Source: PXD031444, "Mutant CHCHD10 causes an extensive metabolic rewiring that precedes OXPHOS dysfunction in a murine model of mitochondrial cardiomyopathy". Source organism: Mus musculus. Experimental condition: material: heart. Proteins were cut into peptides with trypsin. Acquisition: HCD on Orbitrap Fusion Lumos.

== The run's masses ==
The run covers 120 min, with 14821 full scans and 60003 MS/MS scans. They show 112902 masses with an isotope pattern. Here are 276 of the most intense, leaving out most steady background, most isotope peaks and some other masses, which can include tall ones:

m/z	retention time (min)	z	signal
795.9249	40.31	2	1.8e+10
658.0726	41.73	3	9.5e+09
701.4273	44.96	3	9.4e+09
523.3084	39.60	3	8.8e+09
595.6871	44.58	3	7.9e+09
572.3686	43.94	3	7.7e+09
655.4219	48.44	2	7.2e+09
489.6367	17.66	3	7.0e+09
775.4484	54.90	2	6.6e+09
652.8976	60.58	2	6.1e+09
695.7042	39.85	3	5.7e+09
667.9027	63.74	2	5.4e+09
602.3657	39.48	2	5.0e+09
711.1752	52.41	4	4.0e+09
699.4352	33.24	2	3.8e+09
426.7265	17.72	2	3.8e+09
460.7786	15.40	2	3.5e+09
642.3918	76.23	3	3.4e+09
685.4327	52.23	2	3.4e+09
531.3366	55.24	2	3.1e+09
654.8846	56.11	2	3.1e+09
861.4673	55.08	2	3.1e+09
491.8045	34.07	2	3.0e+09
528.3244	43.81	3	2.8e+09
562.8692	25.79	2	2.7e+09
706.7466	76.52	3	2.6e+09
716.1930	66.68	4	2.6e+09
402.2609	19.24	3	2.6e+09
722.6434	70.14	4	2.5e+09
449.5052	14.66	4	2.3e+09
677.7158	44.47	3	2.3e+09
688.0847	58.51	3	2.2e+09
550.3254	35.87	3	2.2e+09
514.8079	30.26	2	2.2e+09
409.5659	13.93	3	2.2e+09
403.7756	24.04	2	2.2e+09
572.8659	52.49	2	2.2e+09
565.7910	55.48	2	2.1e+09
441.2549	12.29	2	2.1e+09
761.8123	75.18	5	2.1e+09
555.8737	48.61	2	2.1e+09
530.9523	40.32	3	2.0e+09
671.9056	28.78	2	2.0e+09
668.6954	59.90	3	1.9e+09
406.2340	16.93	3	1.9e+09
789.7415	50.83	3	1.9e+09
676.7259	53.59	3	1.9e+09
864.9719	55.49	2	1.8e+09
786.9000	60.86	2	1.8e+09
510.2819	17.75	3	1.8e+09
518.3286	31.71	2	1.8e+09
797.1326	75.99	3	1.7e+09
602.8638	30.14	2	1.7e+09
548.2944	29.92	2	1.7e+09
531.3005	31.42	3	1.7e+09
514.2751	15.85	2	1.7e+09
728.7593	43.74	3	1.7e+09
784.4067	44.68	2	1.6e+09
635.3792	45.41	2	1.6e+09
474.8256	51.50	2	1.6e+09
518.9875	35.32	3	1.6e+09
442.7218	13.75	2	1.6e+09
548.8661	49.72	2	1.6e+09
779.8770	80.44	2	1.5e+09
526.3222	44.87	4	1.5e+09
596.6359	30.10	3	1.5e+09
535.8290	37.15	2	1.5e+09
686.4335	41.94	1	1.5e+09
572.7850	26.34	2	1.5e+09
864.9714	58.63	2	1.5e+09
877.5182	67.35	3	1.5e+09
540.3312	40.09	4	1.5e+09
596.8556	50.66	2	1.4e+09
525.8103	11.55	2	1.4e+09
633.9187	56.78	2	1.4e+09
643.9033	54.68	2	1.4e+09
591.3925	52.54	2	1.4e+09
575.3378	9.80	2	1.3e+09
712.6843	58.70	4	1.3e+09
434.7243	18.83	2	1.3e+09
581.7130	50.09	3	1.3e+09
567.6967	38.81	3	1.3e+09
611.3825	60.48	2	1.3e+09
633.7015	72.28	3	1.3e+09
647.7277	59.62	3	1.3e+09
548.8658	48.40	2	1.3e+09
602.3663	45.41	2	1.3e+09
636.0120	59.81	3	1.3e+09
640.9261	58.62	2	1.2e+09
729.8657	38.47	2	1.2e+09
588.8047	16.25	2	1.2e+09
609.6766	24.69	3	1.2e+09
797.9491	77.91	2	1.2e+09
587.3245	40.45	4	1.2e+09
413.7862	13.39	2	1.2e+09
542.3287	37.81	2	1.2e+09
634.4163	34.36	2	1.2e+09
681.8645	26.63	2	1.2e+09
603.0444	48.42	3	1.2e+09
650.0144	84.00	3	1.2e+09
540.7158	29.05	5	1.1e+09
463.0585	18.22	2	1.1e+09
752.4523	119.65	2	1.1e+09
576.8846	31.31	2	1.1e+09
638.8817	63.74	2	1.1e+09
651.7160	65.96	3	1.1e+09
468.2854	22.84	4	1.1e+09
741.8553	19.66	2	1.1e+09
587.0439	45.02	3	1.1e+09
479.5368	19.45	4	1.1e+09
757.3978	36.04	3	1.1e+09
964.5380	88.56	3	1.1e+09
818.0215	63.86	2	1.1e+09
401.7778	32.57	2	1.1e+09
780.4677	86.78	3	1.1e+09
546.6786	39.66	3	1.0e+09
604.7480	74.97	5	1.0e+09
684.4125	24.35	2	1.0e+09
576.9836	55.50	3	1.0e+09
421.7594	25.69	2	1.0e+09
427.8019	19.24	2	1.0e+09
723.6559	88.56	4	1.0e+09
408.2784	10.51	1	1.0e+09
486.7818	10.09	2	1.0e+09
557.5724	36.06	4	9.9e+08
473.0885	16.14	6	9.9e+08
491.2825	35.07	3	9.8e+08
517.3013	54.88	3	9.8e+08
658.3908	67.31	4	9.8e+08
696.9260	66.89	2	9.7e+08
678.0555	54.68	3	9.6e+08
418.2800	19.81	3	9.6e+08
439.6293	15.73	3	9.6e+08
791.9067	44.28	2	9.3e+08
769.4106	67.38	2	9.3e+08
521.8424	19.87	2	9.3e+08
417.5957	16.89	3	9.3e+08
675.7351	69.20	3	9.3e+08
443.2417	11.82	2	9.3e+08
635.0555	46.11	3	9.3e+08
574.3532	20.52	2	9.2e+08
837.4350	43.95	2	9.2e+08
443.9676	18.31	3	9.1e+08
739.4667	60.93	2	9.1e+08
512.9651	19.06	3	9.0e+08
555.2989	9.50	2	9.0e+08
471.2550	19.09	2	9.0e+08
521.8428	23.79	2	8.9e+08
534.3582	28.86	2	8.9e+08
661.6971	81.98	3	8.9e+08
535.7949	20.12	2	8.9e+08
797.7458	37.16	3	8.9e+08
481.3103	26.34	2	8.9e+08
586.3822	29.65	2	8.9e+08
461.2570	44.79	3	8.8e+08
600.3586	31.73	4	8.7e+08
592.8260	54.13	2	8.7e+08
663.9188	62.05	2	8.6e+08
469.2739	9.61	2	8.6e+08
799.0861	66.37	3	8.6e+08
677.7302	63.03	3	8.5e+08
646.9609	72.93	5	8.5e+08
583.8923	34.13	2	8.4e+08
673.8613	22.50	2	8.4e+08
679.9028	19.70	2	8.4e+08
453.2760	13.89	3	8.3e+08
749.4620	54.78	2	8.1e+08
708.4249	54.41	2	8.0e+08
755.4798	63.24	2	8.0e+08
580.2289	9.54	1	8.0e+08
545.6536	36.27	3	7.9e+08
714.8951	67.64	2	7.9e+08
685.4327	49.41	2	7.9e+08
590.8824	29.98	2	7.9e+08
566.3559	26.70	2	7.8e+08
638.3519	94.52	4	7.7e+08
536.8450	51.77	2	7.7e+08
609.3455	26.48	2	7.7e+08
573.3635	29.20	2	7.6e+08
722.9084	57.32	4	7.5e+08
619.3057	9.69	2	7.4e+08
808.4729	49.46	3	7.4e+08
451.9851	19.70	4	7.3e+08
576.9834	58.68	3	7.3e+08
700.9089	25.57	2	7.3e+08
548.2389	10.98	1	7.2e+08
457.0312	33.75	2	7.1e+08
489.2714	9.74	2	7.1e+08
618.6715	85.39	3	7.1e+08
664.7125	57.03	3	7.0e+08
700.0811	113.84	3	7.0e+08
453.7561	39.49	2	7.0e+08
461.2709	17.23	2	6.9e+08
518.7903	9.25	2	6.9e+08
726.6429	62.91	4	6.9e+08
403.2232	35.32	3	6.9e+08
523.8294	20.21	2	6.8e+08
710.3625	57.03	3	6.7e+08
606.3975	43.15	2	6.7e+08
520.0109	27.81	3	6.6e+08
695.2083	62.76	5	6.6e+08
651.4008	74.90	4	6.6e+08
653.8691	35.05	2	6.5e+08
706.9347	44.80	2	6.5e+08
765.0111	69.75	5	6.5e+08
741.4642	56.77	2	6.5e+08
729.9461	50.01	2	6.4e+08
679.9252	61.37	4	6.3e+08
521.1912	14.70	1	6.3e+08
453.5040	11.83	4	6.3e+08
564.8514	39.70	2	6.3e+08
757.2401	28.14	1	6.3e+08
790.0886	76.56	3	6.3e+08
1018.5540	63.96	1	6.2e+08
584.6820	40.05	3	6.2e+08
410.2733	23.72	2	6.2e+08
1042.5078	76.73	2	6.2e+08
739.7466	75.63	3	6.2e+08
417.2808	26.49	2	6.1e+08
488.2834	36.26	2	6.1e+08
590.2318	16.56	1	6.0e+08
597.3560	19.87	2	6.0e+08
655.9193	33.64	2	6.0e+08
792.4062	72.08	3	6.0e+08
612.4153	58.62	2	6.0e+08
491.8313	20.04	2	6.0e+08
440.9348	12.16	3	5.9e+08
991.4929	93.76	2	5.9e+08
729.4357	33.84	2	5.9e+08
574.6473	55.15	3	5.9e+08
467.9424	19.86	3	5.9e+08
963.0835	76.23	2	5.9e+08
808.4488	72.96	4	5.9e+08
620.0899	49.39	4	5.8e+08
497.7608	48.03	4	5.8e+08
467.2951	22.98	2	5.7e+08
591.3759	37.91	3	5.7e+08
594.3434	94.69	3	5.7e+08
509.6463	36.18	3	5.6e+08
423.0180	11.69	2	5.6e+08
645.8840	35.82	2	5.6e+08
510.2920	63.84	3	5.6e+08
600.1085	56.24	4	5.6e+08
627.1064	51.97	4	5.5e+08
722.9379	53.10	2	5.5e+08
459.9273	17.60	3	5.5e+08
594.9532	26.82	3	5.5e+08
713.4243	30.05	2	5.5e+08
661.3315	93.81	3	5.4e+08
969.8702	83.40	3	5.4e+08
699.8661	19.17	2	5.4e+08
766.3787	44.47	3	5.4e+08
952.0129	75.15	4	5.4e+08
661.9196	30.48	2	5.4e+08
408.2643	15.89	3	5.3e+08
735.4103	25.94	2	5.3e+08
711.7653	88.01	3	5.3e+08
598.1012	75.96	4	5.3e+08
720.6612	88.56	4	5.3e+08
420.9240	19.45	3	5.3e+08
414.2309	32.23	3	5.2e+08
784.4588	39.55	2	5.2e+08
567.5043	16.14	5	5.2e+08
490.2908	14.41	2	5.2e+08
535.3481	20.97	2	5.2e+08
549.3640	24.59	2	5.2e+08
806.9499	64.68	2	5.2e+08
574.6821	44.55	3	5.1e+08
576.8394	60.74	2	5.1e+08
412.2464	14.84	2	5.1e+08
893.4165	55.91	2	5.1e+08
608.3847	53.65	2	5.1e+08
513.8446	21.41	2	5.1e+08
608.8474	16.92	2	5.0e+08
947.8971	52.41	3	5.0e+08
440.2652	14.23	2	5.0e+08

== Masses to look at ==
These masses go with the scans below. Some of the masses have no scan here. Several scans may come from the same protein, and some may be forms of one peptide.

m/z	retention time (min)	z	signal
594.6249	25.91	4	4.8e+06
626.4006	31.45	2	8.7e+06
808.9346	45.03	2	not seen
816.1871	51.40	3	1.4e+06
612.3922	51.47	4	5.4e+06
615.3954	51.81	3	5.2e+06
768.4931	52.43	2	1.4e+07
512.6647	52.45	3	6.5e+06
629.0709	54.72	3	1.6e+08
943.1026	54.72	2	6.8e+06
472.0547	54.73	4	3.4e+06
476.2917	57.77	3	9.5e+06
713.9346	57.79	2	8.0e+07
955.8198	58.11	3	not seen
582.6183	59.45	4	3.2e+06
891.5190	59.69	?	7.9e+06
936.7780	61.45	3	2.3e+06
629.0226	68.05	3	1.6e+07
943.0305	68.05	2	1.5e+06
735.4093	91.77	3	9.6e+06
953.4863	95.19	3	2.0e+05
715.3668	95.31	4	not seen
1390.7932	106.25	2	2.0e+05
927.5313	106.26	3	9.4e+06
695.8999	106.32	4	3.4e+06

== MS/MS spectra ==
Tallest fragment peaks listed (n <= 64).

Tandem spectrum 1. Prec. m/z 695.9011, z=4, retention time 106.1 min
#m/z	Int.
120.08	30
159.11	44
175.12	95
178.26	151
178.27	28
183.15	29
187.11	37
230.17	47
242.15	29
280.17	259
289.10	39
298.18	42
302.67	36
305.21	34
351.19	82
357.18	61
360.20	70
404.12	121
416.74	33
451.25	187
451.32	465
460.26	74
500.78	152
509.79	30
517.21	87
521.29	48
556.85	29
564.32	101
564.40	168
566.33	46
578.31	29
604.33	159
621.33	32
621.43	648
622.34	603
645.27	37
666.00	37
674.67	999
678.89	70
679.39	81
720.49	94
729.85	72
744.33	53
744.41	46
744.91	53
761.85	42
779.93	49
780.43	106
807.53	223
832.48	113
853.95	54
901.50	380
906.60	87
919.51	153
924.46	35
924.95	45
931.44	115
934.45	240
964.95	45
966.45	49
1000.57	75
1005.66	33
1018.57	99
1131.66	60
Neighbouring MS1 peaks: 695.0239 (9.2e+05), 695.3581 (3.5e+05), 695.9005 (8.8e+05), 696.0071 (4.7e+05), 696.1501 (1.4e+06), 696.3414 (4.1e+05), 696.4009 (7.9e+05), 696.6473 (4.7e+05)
Ion assignments:
y1 +K(tmtpro): 451.32
y2 +I: 564.40
y3 +G: 621.43
y4 +V: 720.49
y5 +S: 807.53
y6 +V: 906.60
y7 +V: 1005.66
b2 +(tmtpro)-DT: 521.29
b3 +T: 622.34
b5 +PL: 832.48
b6 +S: 919.51
b7 +V: 1018.57
b8 +L: 1131.66
b3-H2O: 604.33
b6-H2O: 901.50
b7-H2O: 1000.57
internal-SV-CO: 159.11
internal-SV: 187.11
internal-IQ: 242.15
internal-PLS-H2O: 280.17
internal-C(cam)GA: 289.10
internal-PLS: 298.18
internal-DIQ: 357.18
internal-C(cam)GAD: 404.12
whole tag: 305.21
Best hit: (tmtpro)-DTTPLSVLC(cam)GADIQVVSVGIK(tmtpro)
Confidence: 0.99

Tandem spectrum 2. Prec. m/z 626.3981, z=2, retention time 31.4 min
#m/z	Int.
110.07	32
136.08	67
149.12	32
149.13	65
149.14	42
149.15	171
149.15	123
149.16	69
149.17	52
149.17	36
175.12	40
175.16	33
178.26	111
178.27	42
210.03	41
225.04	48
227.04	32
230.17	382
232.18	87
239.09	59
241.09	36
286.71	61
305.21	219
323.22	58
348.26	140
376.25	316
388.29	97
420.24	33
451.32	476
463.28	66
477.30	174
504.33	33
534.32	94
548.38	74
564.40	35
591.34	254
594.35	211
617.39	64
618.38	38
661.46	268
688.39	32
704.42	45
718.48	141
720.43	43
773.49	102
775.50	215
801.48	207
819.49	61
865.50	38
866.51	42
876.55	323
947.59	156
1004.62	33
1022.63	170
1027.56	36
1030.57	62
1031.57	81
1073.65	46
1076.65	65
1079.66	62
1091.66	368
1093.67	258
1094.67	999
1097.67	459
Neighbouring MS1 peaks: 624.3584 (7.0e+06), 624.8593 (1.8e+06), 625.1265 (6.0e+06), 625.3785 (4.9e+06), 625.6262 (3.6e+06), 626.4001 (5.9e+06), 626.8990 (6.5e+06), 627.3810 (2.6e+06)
Ion assignments:
y1 +K(tmtpro): 451.32
y2 +L: 564.40
y3 +P: 661.46
y4 +G: 718.48
y5 +G: 775.50
y6 +T: 876.55
b1 +(tmtpro)-A: 376.25
b2 +T: 477.30
b3 +G: 534.32
b4 +G: 591.34
b5 +P: 688.39
b6 +L: 801.48
a1: 348.26
a6: 773.49
parent-H2O++: 617.39
whole tag: 305.21
Best hit: (tmtpro)-ATGGPLK(tmtpro)
Confidence: 0.99

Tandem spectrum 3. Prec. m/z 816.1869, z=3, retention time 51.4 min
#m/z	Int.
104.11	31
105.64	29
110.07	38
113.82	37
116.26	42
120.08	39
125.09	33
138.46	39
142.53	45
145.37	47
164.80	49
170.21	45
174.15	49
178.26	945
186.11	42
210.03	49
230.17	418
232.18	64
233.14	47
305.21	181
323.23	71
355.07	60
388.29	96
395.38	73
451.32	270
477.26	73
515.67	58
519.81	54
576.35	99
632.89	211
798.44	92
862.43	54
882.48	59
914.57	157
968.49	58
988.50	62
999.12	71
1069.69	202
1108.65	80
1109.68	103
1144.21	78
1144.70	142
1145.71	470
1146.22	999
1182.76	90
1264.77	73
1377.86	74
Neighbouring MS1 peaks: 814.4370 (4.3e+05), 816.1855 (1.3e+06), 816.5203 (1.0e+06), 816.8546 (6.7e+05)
Ion assignments:
y1 +K(tmtpro): 451.32
y4 +GK(tmtpro)E: 1069.69
y5 +I: 1182.76
b2 +(tmtpro)-GD: 477.26
b4++ +K(tmtpro)E: 519.81
b5++ +L: 576.35
b6 +L: 1264.77
b6++: 632.89
b7 +I: 1377.86
whole tag: 305.21
Best hit: (tmtpro)-GDK(tmtpro)ELLIGK(tmtpro)EK(tmtpro)
Confidence: 0.99

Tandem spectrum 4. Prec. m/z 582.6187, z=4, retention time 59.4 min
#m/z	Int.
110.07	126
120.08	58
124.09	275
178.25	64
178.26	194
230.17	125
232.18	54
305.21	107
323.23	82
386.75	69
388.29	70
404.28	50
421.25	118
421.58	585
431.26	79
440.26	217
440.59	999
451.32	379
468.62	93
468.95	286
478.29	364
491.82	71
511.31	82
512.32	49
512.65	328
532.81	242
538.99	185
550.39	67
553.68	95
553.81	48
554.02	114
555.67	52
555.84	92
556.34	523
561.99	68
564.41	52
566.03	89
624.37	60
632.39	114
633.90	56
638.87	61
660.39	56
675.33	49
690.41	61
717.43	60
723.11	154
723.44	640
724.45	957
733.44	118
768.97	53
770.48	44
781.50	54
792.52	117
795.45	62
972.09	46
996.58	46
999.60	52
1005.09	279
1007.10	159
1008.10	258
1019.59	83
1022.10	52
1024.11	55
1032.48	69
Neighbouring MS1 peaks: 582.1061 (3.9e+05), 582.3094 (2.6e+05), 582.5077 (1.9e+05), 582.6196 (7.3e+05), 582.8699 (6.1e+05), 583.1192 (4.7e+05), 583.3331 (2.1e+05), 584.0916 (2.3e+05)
Ion assignments:
y1 +K(tmtpro): 451.32
y2 +V: 550.39
y4 +EL: 792.52
y8++: 770.48
y9+++ +R: 566.03
b1 +(tmtpro)-V: 404.28
b3 +ID: 632.39
b8+++: 512.65
b9+++ +E: 555.67
whole tag: 305.21
Best hit: (tmtpro)-VIDRLSK(tmtpro)DELVK(tmtpro)
Confidence: 0.90

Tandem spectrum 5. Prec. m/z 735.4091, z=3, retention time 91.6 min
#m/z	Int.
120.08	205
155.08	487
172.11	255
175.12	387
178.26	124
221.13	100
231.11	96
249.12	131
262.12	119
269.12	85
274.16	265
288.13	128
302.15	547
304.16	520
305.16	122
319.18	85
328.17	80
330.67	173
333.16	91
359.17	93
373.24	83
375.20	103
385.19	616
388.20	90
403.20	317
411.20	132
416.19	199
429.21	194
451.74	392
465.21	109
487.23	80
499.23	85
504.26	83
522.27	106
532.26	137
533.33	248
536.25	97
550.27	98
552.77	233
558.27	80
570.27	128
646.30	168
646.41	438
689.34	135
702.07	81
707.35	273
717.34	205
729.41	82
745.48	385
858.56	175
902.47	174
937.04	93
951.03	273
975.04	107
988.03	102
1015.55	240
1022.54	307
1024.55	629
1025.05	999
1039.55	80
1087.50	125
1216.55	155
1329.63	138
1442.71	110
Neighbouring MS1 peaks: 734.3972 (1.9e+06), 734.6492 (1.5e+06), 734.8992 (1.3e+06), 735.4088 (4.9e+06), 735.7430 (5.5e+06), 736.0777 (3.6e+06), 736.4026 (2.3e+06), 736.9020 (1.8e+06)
Ion assignments:
y1 +R: 175.12
b3 +(tmtpro)-ELV: 646.41
b4 +V: 745.48
b5 +L: 858.56
b17++: 1015.55
y13-NH3: 1329.63
y14-NH3: 1442.71
parent-H2O+++: 729.41
Best hit: (tmtpro)-ELVVLGYNGALPNGDRGR
Confidence: 0.60
Next best: none of these (prob. 0.40)

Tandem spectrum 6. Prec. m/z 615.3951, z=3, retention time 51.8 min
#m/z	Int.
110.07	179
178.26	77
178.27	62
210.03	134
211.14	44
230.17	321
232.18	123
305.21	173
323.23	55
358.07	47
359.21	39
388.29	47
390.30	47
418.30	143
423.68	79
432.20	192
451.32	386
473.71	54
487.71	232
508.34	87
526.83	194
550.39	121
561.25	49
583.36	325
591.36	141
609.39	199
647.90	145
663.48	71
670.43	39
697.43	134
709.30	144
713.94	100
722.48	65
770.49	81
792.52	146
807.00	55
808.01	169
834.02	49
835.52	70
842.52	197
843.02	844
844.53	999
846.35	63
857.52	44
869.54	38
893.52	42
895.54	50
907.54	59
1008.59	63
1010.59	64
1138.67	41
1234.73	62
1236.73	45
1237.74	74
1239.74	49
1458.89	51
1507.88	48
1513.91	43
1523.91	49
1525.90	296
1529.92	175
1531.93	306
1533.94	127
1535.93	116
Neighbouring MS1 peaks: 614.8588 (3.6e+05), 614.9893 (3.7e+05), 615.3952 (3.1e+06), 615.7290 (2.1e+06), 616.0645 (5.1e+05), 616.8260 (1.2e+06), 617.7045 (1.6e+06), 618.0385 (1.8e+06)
Relative to scan 4, this peptide measures about 483.28 Da lighter. The peaks in common include that scan's y1, y2 and y4.
Ion assignments:
y1 +K(tmtpro): 451.32
y2 +V: 550.39
y3 +L: 663.48
y4 +E: 792.52
y5 +D: 907.54
y6++ +K(tmtpro): 670.43
y7++ +S: 713.94
b1 +(tmtpro)-L: 418.30
b4++ +SK(tmtpro)D: 526.83
b5++ +E: 591.36
b6++ +L: 647.90
b7++ +V: 697.43
a1: 390.30
parent-H2O+++: 609.39
whole tag: 305.21
Best hit: (tmtpro)-LSK(tmtpro)DELVK(tmtpro)
Confidence: 0.99

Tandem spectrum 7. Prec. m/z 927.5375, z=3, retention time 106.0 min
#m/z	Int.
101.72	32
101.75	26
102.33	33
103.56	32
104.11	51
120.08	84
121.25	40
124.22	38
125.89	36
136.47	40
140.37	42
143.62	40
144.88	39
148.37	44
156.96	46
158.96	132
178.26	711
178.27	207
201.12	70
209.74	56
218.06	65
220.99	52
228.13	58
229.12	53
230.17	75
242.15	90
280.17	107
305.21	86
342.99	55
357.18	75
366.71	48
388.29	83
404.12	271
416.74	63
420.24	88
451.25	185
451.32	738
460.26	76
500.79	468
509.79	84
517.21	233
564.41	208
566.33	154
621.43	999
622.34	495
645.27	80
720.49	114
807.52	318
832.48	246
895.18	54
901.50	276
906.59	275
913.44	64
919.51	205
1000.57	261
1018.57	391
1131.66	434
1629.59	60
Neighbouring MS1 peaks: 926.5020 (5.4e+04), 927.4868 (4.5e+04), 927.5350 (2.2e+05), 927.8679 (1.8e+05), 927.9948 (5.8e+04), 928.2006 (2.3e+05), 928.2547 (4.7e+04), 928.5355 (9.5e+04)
Same neutral mass as scan 1, in a different charge state and at about the same time. Shared peaks include that scan's b7, b8, y1, y2, y3, y4, y5 and y6.
Ion assignments:
y1 +K(tmtpro): 451.32
y2 +I: 564.41
y3 +G: 621.43
y4 +V: 720.49
y5 +S: 807.52
y6 +V: 906.59
b1 +(tmtpro)-D: 420.24
b3 +TT: 622.34
b5 +PL: 832.48
b6 +S: 919.51
b7 +V: 1018.57
b8 +L: 1131.66
b6-H2O: 901.50
b7-H2O: 1000.57
internal-LS: 201.12
internal-C(cam)G: 218.06
internal-QV: 228.13
internal-DI: 229.12
internal-IQ: 242.15
internal-DIQ: 357.18
internal-C(cam)GAD: 404.12
whole tag: 305.21
Best hit: (tmtpro)-DTTPLSVLC(cam)GADIQVVSVGIK(tmtpro)
Confidence: 0.90

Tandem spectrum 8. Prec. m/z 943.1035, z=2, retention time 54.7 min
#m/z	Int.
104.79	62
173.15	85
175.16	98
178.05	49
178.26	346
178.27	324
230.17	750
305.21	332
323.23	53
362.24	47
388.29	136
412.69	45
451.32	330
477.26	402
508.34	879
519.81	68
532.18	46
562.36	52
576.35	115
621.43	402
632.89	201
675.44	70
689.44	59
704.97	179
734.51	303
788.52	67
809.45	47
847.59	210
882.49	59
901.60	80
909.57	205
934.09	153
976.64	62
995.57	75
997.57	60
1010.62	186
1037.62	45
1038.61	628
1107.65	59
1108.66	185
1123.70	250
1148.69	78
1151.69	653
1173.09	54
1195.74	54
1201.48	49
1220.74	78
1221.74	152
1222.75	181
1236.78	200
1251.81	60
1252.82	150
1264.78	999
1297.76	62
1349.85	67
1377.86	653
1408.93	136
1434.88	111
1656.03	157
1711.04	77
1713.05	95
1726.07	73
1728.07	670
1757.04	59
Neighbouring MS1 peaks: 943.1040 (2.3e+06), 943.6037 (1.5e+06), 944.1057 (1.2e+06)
Relative to scan 3, this peptide measures about 561.35 Da lighter. The peaks in common include scan 3's b2, b4++, b5++, b6, b6++, b7 and y1. Shifted by that mass: scan 3's y4 to 508.34 (y2 here), y5 to 621.43 (y3 here).
Ion assignments:
y1 +K(tmtpro): 451.32
y2 +G: 508.34
y3 +I: 621.43
y4 +L: 734.51
y5 +L: 847.59
y6 +E: 976.64
y7 +K(tmtpro): 1408.93
y7++: 704.97
b1 +(tmtpro)-G: 362.24
b2 +D: 477.26
b3 +K(tmtpro): 909.57
b4 +E: 1038.61
b4++: 519.81
b5 +L: 1151.69
b5++: 576.35
b6 +L: 1264.78
b6++: 632.89
b7 +I: 1377.86
b7++: 689.44
b8 +G: 1434.88
a4: 1010.62
a5: 1123.70
a6: 1236.78
parent-H2O++: 934.09
internal-K(tmtpro)EL: 675.44
internal-K(tmtpro)ELL: 788.52
whole tag: 305.21
Best hit: (tmtpro)-GDK(tmtpro)ELLIGK(tmtpro)
Confidence: 0.99

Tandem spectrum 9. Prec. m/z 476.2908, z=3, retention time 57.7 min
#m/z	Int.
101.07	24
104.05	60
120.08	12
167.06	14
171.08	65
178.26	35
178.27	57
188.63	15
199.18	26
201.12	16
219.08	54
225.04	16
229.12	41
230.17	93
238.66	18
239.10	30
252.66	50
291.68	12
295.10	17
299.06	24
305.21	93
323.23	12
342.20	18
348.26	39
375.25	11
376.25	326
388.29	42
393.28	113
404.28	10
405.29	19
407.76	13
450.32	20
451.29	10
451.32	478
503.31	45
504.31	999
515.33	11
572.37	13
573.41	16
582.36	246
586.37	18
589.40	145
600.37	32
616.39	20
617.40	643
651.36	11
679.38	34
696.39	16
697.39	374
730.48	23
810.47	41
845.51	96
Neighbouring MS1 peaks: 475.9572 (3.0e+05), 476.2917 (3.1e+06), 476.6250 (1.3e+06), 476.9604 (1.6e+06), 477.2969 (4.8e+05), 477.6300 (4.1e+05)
Ion assignments:
y1 +K(tmtpro): 451.32
y2 +M: 582.36
y2++: 291.68
y3 +D: 697.39
y4 +I: 810.47
b1 +(tmtpro)-A: 376.25
b2 +Q: 504.31
b3 +L: 617.40
b4 +I: 730.48
b5 +D: 845.51
y3-H2O: 679.38
b3-NH3: 600.37
a1: 348.26
a3: 589.40
internal-ID-CO: 201.12
internal-ID: 229.12
internal-LID: 342.20
imm(Q): 101.07
imm(M): 104.05
whole tag: 305.21
Best hit: (tmtpro)-AQLIDMK(tmtpro)
Confidence: 0.99

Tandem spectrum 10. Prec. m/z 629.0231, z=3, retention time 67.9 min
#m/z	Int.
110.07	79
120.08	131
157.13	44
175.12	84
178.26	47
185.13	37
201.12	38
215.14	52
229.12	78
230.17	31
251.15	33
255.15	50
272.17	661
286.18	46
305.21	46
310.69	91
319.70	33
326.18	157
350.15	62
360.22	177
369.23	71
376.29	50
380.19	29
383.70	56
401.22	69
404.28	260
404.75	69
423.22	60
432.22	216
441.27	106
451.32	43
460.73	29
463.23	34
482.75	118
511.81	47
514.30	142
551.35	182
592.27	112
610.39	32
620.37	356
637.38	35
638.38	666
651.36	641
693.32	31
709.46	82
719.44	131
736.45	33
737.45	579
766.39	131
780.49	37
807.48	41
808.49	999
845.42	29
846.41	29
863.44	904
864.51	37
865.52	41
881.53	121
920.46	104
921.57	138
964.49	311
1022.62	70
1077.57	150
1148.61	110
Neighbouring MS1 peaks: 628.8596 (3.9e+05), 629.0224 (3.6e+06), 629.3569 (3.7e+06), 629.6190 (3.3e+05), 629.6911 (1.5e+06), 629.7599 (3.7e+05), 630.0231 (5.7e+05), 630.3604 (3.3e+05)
Ion assignments:
y1 +R: 175.12
y2 +P: 272.17
y3 +E: 401.22
y4 +L: 514.30
y5 +H: 651.36
y5++: 326.18
y6 +D: 766.39
y6++: 383.70
y7 +P: 863.44
y7++: 432.22
y8 +T: 964.49
y8++: 482.75
y9 +I: 1077.57
y10 +A: 1148.61
b1 +(tmtpro)-V: 404.28
b2 +F: 551.35
b3 +S: 638.38
b4 +V: 737.45
b5 +A: 808.49
b6 +I: 921.57
b7 +T: 1022.62
y2-NH3: 255.15
y7-H2O: 845.42
y7-NH3: 846.41
y7-H2O++: 423.22
b3-H2O: 620.37
b4-H2O: 719.44
a1: 376.29
a3: 610.39
a4: 709.46
a5: 780.49
internal-AI-CO: 157.13
internal-AI: 185.13
internal-IT: 215.14
internal-HL: 251.15
internal-AIT: 286.18
internal-PDH: 350.15
internal-HLE: 380.19
internal-PDHL: 463.23
internal-PDHLE: 592.27
imm(H): 110.07
imm(F): 120.08
whole tag: 305.21
Best hit: (tmtpro)-VFSVAITPDHLEPR
Confidence: 0.99

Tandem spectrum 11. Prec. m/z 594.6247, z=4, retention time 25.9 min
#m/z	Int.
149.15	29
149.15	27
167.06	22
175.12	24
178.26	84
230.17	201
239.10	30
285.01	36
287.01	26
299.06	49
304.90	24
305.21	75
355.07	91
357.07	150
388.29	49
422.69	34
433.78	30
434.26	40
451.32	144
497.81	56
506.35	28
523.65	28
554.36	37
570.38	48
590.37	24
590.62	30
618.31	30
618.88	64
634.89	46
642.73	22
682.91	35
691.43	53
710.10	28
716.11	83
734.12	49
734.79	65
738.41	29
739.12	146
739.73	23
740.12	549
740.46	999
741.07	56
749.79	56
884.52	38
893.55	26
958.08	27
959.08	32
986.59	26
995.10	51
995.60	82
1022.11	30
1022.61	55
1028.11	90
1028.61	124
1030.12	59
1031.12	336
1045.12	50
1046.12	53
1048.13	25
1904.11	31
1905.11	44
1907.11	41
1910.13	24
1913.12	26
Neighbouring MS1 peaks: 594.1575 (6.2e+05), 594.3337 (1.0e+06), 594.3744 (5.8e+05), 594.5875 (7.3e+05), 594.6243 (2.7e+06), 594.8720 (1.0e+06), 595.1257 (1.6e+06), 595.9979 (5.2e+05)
Ion assignments:
y1 +K(tmtpro): 451.32
y3++ +QK(tmtpro): 506.35
y4++ +Q: 570.38
y5++ +E: 634.89
b1 +(tmtpro)-E: 434.26
b2++ +K(tmtpro): 433.78
b3++ +Q: 497.81
b4++ +I: 554.36
b5++ +E: 618.88
b6++ +Q: 682.91
parent-NH3++++: 590.37
whole tag: 305.21
parent-NH3++++ M+1: 590.62
Best hit: (tmtpro)-EK(tmtpro)QIEQQK(tmtpro)K(tmtpro)
Confidence: 0.90

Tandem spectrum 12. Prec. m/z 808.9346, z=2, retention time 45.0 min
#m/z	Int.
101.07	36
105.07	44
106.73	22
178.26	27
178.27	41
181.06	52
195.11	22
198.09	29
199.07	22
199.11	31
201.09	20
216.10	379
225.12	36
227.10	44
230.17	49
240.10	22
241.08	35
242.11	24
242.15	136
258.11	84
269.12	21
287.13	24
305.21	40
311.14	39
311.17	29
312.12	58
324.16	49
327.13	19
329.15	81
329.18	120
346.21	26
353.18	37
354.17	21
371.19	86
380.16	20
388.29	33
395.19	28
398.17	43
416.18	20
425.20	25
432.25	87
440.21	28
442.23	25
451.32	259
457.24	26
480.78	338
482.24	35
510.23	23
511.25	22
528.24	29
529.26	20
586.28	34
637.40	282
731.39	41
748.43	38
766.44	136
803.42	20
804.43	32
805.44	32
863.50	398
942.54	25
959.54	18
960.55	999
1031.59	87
Ion assignments:
y1 +K(tmtpro): 451.32
y2 +W: 637.40
y3 +E: 766.44
y4 +P: 863.50
y5 +P: 960.55
y5++: 480.78
y6 +A: 1031.59
b2 +SQ: 216.10
b3 +L: 329.18
b4 +Q: 457.24
b5 +E: 586.28
y3-H2O: 748.43
y5-H2O: 942.54
b2-H2O: 198.09
b2-NH3: 199.07
b3-H2O: 311.17
b4-NH3: 440.21
internal-PP: 195.11
internal-PE-CO: 199.11
internal-EA: 201.09
internal-PE: 227.10
internal-QE-H2O: 240.10
internal-QL: 242.15
internal-QE: 258.11
internal-QEA-H2O: 311.14
internal-PPE: 324.16
internal-QEA: 329.15
internal-LQE-H2O: 353.18
internal-LQE: 371.19
internal-EAPP: 395.19
internal-LQEA: 442.23
internal-PPEW: 510.23
imm(Q): 101.07
whole tag: 305.21
Best hit: SQLQEAPPEWK(tmtpro)
Confidence: 0.99

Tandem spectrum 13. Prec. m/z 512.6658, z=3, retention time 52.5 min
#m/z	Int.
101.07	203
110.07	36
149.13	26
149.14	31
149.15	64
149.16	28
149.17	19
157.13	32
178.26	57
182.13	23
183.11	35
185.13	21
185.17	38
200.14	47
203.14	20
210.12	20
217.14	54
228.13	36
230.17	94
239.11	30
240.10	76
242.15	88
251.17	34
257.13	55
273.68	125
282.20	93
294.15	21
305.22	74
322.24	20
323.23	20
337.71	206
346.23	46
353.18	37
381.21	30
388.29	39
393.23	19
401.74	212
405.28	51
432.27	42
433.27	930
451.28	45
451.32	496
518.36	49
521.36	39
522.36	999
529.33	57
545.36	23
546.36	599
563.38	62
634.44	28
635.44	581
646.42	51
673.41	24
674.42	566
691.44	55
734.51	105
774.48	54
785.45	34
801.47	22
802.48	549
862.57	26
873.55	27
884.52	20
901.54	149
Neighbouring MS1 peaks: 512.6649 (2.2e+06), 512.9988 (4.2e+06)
Ion assignments:
y1 +K(tmtpro): 451.32
y2 +A: 522.36
y3 +I: 635.44
y4 +V: 734.51
y5 +Q: 862.57
b1 +(tmtpro)-Q: 433.27
b2 +L: 546.36
b3 +Q: 674.42
b4 +Q: 802.48
b5 +V: 901.54
b2-NH3: 529.33
b4-NH3: 785.45
b5-NH3: 884.52
a1: 405.28
a2: 518.36
a3: 646.42
a4: 774.48
a5: 873.55
internal-IA-CO: 157.13
internal-IA: 185.13
internal-QV-CO: 200.14
internal-QV: 228.13
internal-LQ: 242.15
internal-QQ: 257.13
imm(Q): 101.07
whole tag: 305.22
Best hit: (tmtpro)-QLQQVIAK(tmtpro)
Confidence: 0.99

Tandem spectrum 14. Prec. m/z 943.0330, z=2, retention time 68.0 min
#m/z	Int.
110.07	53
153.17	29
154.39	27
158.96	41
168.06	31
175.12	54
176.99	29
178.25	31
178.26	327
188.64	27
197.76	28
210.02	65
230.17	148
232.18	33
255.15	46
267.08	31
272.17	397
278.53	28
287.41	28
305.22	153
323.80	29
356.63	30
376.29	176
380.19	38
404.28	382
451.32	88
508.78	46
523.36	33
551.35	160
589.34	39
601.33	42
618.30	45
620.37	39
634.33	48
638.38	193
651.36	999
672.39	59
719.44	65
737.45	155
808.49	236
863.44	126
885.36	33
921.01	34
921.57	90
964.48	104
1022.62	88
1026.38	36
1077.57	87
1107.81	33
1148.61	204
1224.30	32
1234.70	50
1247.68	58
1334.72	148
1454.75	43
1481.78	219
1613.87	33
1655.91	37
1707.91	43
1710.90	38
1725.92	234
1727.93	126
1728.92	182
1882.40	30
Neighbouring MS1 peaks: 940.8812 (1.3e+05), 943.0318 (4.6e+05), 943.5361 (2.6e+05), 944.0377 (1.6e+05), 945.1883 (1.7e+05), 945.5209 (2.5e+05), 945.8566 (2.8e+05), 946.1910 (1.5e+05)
Same neutral mass as scan 10, at another charge and at about the same time. Shared peaks include scan 10's b7, y1, y2, y5, y7, y8, y9 and y10.
Ion assignments:
y1 +R: 175.12
y2 +P: 272.17
y5 +HLE: 651.36
y7 +PD: 863.44
y8 +T: 964.48
y9 +I: 1077.57
y10 +A: 1148.61
y11 +V: 1247.68
y12 +S: 1334.72
y13 +F: 1481.78
b1 +(tmtpro)-V: 404.28
b2 +F: 551.35
b3 +S: 638.38
b4 +V: 737.45
b5 +A: 808.49
b6 +I: 921.57
b7 +T: 1022.62
b9 +PD: 1234.70
b12 +HLE: 1613.87
y2-NH3: 255.15
y5-NH3: 634.33
b3-H2O: 620.37
b4-H2O: 719.44
a1: 376.29
a2: 523.36
internal-HLE: 380.19
imm(H): 110.07
whole tag: 305.22
Best hit: (tmtpro)-VFSVAITPDHLEPR
Confidence: 0.99

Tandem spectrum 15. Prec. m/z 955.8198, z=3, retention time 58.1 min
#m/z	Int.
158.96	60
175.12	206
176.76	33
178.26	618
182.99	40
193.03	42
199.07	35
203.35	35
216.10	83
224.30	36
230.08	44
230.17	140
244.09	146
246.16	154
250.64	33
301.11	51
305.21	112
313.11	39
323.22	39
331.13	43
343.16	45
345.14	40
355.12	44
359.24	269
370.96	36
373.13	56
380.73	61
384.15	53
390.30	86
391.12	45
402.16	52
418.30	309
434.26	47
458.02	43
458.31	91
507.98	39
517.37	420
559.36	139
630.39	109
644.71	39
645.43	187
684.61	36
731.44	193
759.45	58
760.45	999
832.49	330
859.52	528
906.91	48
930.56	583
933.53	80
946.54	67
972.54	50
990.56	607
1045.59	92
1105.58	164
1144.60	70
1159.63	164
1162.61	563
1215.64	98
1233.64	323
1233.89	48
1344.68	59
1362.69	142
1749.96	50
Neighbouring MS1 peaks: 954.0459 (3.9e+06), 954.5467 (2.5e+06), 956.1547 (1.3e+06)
Ion assignments: no assignments
Best hit: no reliable match

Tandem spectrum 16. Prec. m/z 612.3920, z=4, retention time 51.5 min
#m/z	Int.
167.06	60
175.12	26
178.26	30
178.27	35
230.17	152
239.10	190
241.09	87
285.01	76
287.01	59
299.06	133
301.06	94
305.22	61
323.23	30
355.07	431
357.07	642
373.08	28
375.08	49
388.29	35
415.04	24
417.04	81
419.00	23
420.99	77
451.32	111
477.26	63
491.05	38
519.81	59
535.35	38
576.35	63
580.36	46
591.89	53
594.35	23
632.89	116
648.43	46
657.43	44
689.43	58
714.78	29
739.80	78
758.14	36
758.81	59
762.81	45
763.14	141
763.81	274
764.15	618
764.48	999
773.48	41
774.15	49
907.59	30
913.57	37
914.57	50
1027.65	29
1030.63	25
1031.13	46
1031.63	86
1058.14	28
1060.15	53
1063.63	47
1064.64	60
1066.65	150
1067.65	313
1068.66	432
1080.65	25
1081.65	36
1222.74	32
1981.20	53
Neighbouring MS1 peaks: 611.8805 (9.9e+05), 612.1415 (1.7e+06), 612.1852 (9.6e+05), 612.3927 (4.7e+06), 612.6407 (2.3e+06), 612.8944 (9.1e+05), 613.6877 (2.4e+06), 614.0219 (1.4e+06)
Same neutral mass as scan 3, in a different charge state and at about the same time. Recurring here: that scan's b2, b4++, b5++, b6++ and y1.
Ion assignments:
y1 +K(tmtpro): 451.32
y2 +E: 580.36
y4++ +GK(tmtpro): 535.35
y5++ +I: 591.89
y6++ +L: 648.43
y9+++ +K(tmtpro)EL: 657.43
b2 +(tmtpro)-GD: 477.26
b4++ +K(tmtpro)E: 519.81
b5++ +L: 576.35
b6++ +L: 632.89
b7++ +I: 689.43
whole tag: 305.22
Best hit: (tmtpro)-GDK(tmtpro)ELLIGK(tmtpro)EK(tmtpro)
Confidence: 0.90

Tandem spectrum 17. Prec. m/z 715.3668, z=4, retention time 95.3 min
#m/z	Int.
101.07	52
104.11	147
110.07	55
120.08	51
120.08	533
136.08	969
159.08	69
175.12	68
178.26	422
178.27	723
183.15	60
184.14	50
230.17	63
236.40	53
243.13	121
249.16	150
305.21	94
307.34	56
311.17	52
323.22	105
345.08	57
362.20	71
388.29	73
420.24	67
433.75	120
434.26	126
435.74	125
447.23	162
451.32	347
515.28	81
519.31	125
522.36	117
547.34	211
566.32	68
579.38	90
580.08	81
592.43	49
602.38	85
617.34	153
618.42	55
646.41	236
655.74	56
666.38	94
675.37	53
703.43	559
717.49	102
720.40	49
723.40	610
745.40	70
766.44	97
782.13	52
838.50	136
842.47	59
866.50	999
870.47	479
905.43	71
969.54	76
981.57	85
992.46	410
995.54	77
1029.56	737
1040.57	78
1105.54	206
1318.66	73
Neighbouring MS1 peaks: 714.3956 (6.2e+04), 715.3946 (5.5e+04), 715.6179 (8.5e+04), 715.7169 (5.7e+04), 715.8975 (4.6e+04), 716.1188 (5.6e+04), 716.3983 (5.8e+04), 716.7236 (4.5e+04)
Ion assignments:
y1 +R: 175.12
y4 +SQG: 447.23
y6 +GL: 617.34
y7 +Q: 745.40
y8 +C(cam): 905.43
y9 +S: 992.46
y10 +I: 1105.54
y12 +NV: 1318.66
b1 +(tmtpro)-D: 420.24
b2 +V: 519.31
b3 +F: 666.38
b4 +G: 723.40
b5 +F: 870.47
b6 +V: 969.54
b7 +A: 1040.57
a5: 842.47
imm(Q): 101.07
imm(F): 120.08
whole tag: 305.21
Best hit: (tmtpro)-DVFGFVAGSDQLNVISC(cam)QGLSQGR
Confidence: 0.99

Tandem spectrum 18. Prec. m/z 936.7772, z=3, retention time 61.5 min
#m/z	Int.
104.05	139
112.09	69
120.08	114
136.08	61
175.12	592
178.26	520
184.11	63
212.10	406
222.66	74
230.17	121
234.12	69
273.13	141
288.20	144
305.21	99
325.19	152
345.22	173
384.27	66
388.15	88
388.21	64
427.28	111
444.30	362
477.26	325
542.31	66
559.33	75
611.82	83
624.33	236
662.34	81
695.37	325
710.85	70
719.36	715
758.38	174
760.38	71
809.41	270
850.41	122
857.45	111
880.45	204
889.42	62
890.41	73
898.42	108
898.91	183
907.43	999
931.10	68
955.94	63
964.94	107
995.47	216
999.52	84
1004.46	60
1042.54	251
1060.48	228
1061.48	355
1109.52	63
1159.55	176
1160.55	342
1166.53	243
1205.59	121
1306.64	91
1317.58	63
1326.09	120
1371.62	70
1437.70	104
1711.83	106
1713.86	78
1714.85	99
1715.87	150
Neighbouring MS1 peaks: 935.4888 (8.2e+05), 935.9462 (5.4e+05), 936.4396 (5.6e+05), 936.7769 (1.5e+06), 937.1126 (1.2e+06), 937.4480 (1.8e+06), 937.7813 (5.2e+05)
Ion assignments:
y1 +R: 175.12
y3 +LR: 444.30
y3++: 222.66
y4 +D: 559.33
y6++ +SE: 388.21
y10++: 611.82
y11++ +T: 662.34
y12 +N: 1437.70
y12++: 719.36
y14++ +FD: 850.41
y15++ +N: 907.43
y16++ +N(deam): 964.94
y20++: 1166.53
b2 +(tmtpro)-GD: 477.26
b3 +F: 624.33
b4 +A: 695.37
b5 +N: 809.41
b6 +A: 880.45
b7 +N(deam): 995.47
b8 +N: 1109.52
b10 +FD: 1371.62
y3-NH3: 427.28
y4-NH3: 542.31
y6-NH3: 758.38
y7-NH3: 857.45
y9-NH3: 1042.54
y10-NH3: 1205.59
y11-NH3: 1306.64
y12-NH3++: 710.85
y15-H2O++: 898.42
y15-NH3++: 898.91
y16-H2O++: 955.94
parent-NH3+++: 931.10
imm(R-NH3): 112.09
imm(F): 120.08
imm(Y): 136.08
whole tag: 305.21
Best hit: (tmtpro)-GDFANAN(deam)NFDNTYGQVSEDLRR
Confidence: 0.99

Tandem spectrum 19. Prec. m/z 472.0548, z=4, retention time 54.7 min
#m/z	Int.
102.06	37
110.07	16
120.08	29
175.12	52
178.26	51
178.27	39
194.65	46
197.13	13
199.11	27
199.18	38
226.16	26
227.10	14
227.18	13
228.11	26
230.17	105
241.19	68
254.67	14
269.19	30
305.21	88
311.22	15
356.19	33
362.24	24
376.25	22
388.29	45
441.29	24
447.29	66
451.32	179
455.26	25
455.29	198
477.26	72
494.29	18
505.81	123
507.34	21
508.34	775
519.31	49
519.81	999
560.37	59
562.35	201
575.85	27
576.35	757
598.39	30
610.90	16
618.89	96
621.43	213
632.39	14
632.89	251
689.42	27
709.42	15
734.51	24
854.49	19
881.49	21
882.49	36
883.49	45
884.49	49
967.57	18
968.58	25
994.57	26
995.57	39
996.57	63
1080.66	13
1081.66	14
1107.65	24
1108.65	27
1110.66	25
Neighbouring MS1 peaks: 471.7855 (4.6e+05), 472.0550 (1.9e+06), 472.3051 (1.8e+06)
Same neutral mass as scan 8, at another charge and at about the same time. Shared peaks include that scan's b2, b4++, b5++, b6++, y1, y2, y3 and y4.
Ion assignments:
y1 +K(tmtpro): 451.32
y1++: 226.16
y2 +G: 508.34
y2++: 254.67
y3 +I: 621.43
y3++: 311.22
y4 +L: 734.51
b1 +(tmtpro)-G: 362.24
b2 +D: 477.26
b3++ +K(tmtpro): 455.29
b4++ +E: 519.81
b5++ +L: 576.35
b6++ +L: 632.89
internal-LL-CO: 199.18
internal-LL: 227.18
internal-K(tmtpro)E: 562.35
imm(E): 102.06
whole tag: 305.21
Best hit: (tmtpro)-GDK(tmtpro)ELLIGK(tmtpro)
Confidence: 0.99

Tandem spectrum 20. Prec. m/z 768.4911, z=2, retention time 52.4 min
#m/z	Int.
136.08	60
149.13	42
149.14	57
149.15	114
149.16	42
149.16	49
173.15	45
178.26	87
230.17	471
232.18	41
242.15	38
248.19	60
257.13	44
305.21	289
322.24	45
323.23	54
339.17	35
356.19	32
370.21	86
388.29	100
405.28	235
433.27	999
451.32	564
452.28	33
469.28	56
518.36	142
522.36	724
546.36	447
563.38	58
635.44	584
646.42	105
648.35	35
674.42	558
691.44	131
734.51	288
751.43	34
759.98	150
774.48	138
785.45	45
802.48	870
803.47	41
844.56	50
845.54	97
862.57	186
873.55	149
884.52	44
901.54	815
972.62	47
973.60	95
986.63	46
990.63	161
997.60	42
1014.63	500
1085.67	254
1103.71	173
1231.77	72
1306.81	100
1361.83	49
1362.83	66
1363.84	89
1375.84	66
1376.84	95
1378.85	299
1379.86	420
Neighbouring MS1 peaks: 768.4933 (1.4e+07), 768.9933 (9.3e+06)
Same neutral mass as scan 13, at another charge and at about the same time. The peaks in common include that scan's b3, b4, b5, y1, y2, y3, y4 and y5.
Ion assignments:
y1 +K(tmtpro): 451.32
y2 +A: 522.36
y3 +I: 635.44
y4 +V: 734.51
y5 +Q: 862.57
y6 +Q: 990.63
y7 +L: 1103.71
b1 +(tmtpro)-Q: 433.27
b2 +L: 546.36
b3 +Q: 674.42
b4 +Q: 802.48
b5 +V: 901.54
b6 +I: 1014.63
b7 +A: 1085.67
y5-NH3: 845.54
y6-NH3: 973.60
b4-NH3: 785.45
b5-NH3: 884.52
b6-NH3: 997.60
a1: 405.28
a2: 518.36
a3: 646.42
a4: 774.48
a5: 873.55
a6: 986.63
parent-NH3++: 759.98
internal-LQ: 242.15
internal-QQ: 257.13
internal-QQV: 356.19
internal-LQQ: 370.21
internal-LQQV: 469.28
whole tag: 305.21
Best hit: (tmtpro)-QLQQVIAK(tmtpro)
Confidence: 0.99

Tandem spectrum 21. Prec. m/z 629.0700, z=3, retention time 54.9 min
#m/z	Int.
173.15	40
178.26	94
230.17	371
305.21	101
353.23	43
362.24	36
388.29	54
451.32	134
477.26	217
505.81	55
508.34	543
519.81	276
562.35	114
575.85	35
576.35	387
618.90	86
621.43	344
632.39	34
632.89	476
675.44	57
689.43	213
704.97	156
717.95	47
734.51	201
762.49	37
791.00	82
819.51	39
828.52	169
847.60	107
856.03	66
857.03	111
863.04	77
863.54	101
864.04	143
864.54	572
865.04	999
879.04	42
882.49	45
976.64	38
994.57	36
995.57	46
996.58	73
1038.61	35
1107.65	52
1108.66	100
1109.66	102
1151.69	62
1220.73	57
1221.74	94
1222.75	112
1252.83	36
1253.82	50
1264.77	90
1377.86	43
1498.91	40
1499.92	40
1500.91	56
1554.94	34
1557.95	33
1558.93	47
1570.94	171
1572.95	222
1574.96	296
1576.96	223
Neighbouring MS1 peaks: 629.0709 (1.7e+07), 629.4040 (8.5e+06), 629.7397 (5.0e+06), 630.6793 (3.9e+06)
The same neutral mass as scan 19, in a different charge state and at about the same time. Shared peaks include scan 19's b2, b4++, b5++, b6++, y1, y2, y3 and y4.
Ion assignments:
y1 +K(tmtpro): 451.32
y2 +G: 508.34
y3 +I: 621.43
y4 +L: 734.51
y5 +L: 847.60
y6 +E: 976.64
y7++ +K(tmtpro): 704.97
y8++ +D: 762.49
b1 +(tmtpro)-G: 362.24
b2 +D: 477.26
b4 +K(tmtpro)E: 1038.61
b4++: 519.81
b5 +L: 1151.69
b5++: 576.35
b6 +L: 1264.77
b6++: 632.89
b7 +I: 1377.86
b7++: 689.43
b8++ +G: 717.95
internal-K(tmtpro)EL: 675.44
whole tag: 305.21
Best hit: (tmtpro)-GDK(tmtpro)ELLIGK(tmtpro)
Confidence: 0.99

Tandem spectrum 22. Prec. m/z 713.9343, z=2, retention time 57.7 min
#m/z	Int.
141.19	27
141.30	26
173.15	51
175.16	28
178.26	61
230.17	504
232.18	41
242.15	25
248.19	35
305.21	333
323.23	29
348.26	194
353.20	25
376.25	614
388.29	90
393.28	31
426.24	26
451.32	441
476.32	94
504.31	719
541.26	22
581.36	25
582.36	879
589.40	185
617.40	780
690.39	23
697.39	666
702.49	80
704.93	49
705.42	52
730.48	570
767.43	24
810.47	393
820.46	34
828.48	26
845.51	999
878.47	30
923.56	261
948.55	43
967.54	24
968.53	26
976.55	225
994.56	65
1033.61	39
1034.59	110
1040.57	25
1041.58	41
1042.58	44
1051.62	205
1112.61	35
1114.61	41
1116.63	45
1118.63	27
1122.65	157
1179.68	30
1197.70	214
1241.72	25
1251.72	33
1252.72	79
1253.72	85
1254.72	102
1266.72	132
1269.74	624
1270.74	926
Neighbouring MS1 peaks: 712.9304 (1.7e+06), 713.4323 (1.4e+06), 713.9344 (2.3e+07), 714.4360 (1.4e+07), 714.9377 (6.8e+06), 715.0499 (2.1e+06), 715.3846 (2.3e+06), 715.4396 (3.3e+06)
Same neutral mass as scan 9, at another charge and at about the same time. Recurring here: scan 9's b2, b3, b4, b5, y1, y2, y3 and y4.
Ion assignments:
y1 +K(tmtpro): 451.32
y2 +M: 582.36
y3 +D: 697.39
y4 +I: 810.47
y5 +L: 923.56
y6 +Q: 1051.62
b1 +(tmtpro)-A: 376.25
b2 +Q: 504.31
b3 +L: 617.40
b4 +I: 730.48
b5 +D: 845.51
b6 +M: 976.55
y6-H2O: 1033.61
y6-NH3: 1034.59
b5-NH3: 828.48
a1: 348.26
a2: 476.32
a3: 589.40
a4: 702.49
a6: 948.55
parent-H2O++: 704.93
parent-NH3++: 705.42
internal-QL: 242.15
whole tag: 305.21
Best hit: (tmtpro)-AQLIDMK(tmtpro)
Confidence: 0.99

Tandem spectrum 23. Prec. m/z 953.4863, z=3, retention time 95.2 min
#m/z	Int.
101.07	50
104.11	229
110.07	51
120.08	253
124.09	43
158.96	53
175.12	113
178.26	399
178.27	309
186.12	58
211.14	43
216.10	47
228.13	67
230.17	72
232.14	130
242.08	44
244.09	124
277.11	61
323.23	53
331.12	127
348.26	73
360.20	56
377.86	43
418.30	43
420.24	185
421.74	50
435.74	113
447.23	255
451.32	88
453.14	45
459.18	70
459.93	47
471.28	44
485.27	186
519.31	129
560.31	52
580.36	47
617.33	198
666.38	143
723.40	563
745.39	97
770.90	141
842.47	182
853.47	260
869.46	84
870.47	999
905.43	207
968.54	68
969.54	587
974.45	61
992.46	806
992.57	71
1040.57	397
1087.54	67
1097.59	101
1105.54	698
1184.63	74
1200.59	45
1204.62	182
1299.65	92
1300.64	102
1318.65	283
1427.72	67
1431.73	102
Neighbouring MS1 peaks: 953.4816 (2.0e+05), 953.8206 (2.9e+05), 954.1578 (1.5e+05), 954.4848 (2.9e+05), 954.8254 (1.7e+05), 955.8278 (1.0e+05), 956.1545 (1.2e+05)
The same neutral mass as scan 17, in a different charge state and at about the same time. Recurring here: that scan's y1, y4, y6, y7, y8, y9, y10 and y12.
Ion assignments:
y1 +R: 175.12
y2 +G: 232.14
y3 +Q: 360.20
y4 +S: 447.23
y5 +L: 560.31
y6 +G: 617.33
y7 +Q: 745.39
y8 +C(cam): 905.43
y9 +S: 992.46
y10 +I: 1105.54
y11 +V: 1204.62
y12 +N: 1318.65
y13 +L: 1431.73
b1 +(tmtpro)-D: 420.24
b2 +V: 519.31
b3 +F: 666.38
b4 +G: 723.40
b5 +F: 870.47
b6 +V: 969.54
b7 +A: 1040.57
b8 +G: 1097.59
b9 +S: 1184.63
b10 +D: 1299.65
b11 +Q: 1427.72
y9-H2O: 974.45
y10-H2O: 1087.54
y12-H2O: 1300.64
a5: 842.47
internal-SQ: 216.10
internal-LN: 228.13
internal-DQ: 244.09
internal-SDQ: 331.12
imm(Q): 101.07
imm(F): 120.08
Best hit: (tmtpro)-DVFGFVAGSDQLNVISC(cam)QGLSQGR
Confidence: 0.99

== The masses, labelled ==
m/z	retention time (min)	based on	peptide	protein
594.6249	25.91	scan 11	(tmtpro)-EK(tmtpro)QIEQQK(tmtpro)K(tmtpro)	Atp6v1e1 (or a close relative)
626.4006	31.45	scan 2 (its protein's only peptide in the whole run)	(tmtpro)-ATGGPLK(tmtpro)	Thyn1 (rests on one peptide)
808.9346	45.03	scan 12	SQLQEAPPEWK(tmtpro)	Fga
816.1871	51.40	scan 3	(tmtpro)-GDK(tmtpro)ELLIGK(tmtpro)EK(tmtpro)	Fga
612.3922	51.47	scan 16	(tmtpro)-GDK(tmtpro)ELLIGK(tmtpro)EK(tmtpro)	Fga
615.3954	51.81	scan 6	(tmtpro)-LSK(tmtpro)DELVK(tmtpro)	Col6a1
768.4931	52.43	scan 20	(tmtpro)-QLQQVIAK(tmtpro)	Fga
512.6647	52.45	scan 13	(tmtpro)-QLQQVIAK(tmtpro)	Fga
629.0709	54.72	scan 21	(tmtpro)-GDK(tmtpro)ELLIGK(tmtpro)	Fga
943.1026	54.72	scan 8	(tmtpro)-GDK(tmtpro)ELLIGK(tmtpro)	Fga
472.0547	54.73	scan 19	(tmtpro)-GDK(tmtpro)ELLIGK(tmtpro)	Fga
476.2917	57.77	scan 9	(tmtpro)-AQLIDMK(tmtpro)	Fga
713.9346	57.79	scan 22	(tmtpro)-AQLIDMK(tmtpro)	Fga
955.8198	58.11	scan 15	unknown	-
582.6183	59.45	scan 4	(tmtpro)-VIDRLSK(tmtpro)DELVK(tmtpro)	Col6a1
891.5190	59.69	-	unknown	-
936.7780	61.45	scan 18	(tmtpro)-GDFANAN(deam)NFDNTYGQVSEDLRR	Fga
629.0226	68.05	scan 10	(tmtpro)-VFSVAITPDHLEPR	Col6a1
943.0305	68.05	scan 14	(tmtpro)-VFSVAITPDHLEPR	Col6a1
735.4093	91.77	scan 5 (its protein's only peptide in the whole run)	(tmtpro)-ELVVLGYNGALPNGDRGR (uncertain)	Peli2, if the peptide is right (rests on one peptide)
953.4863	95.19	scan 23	(tmtpro)-DVFGFVAGSDQLNVISC(cam)QGLSQGR	Col6a1
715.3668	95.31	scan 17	(tmtpro)-DVFGFVAGSDQLNVISC(cam)QGLSQGR	Col6a1
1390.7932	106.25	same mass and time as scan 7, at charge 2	(tmtpro)-DTTPLSVLC(cam)GADIQVVSVGIK(tmtpro)	Col6a1
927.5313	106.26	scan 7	(tmtpro)-DTTPLSVLC(cam)GADIQVVSVGIK(tmtpro)	Col6a1
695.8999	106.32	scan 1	(tmtpro)-DTTPLSVLC(cam)GADIQVVSVGIK(tmtpro)	Col6a1

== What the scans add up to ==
- Scans 1, 4, 6, 7, 10, 14, 17 and 23: 5 peptides of Collagen alpha-1(VI) chain (Col6a1, Q04857). These scans cover residues 185-198, 640-651 and 736-780 of its 1025 residues.
- Scans 3, 8, 9, 12, 13, 16, 18, 19, 20, 21 and 22: 6 peptides of Fibrinogen alpha chain (Fga, E9PV24). These scans cover residues 116-137, 162-168, 204-211, 240-250 and 385-395 of its 789 residues.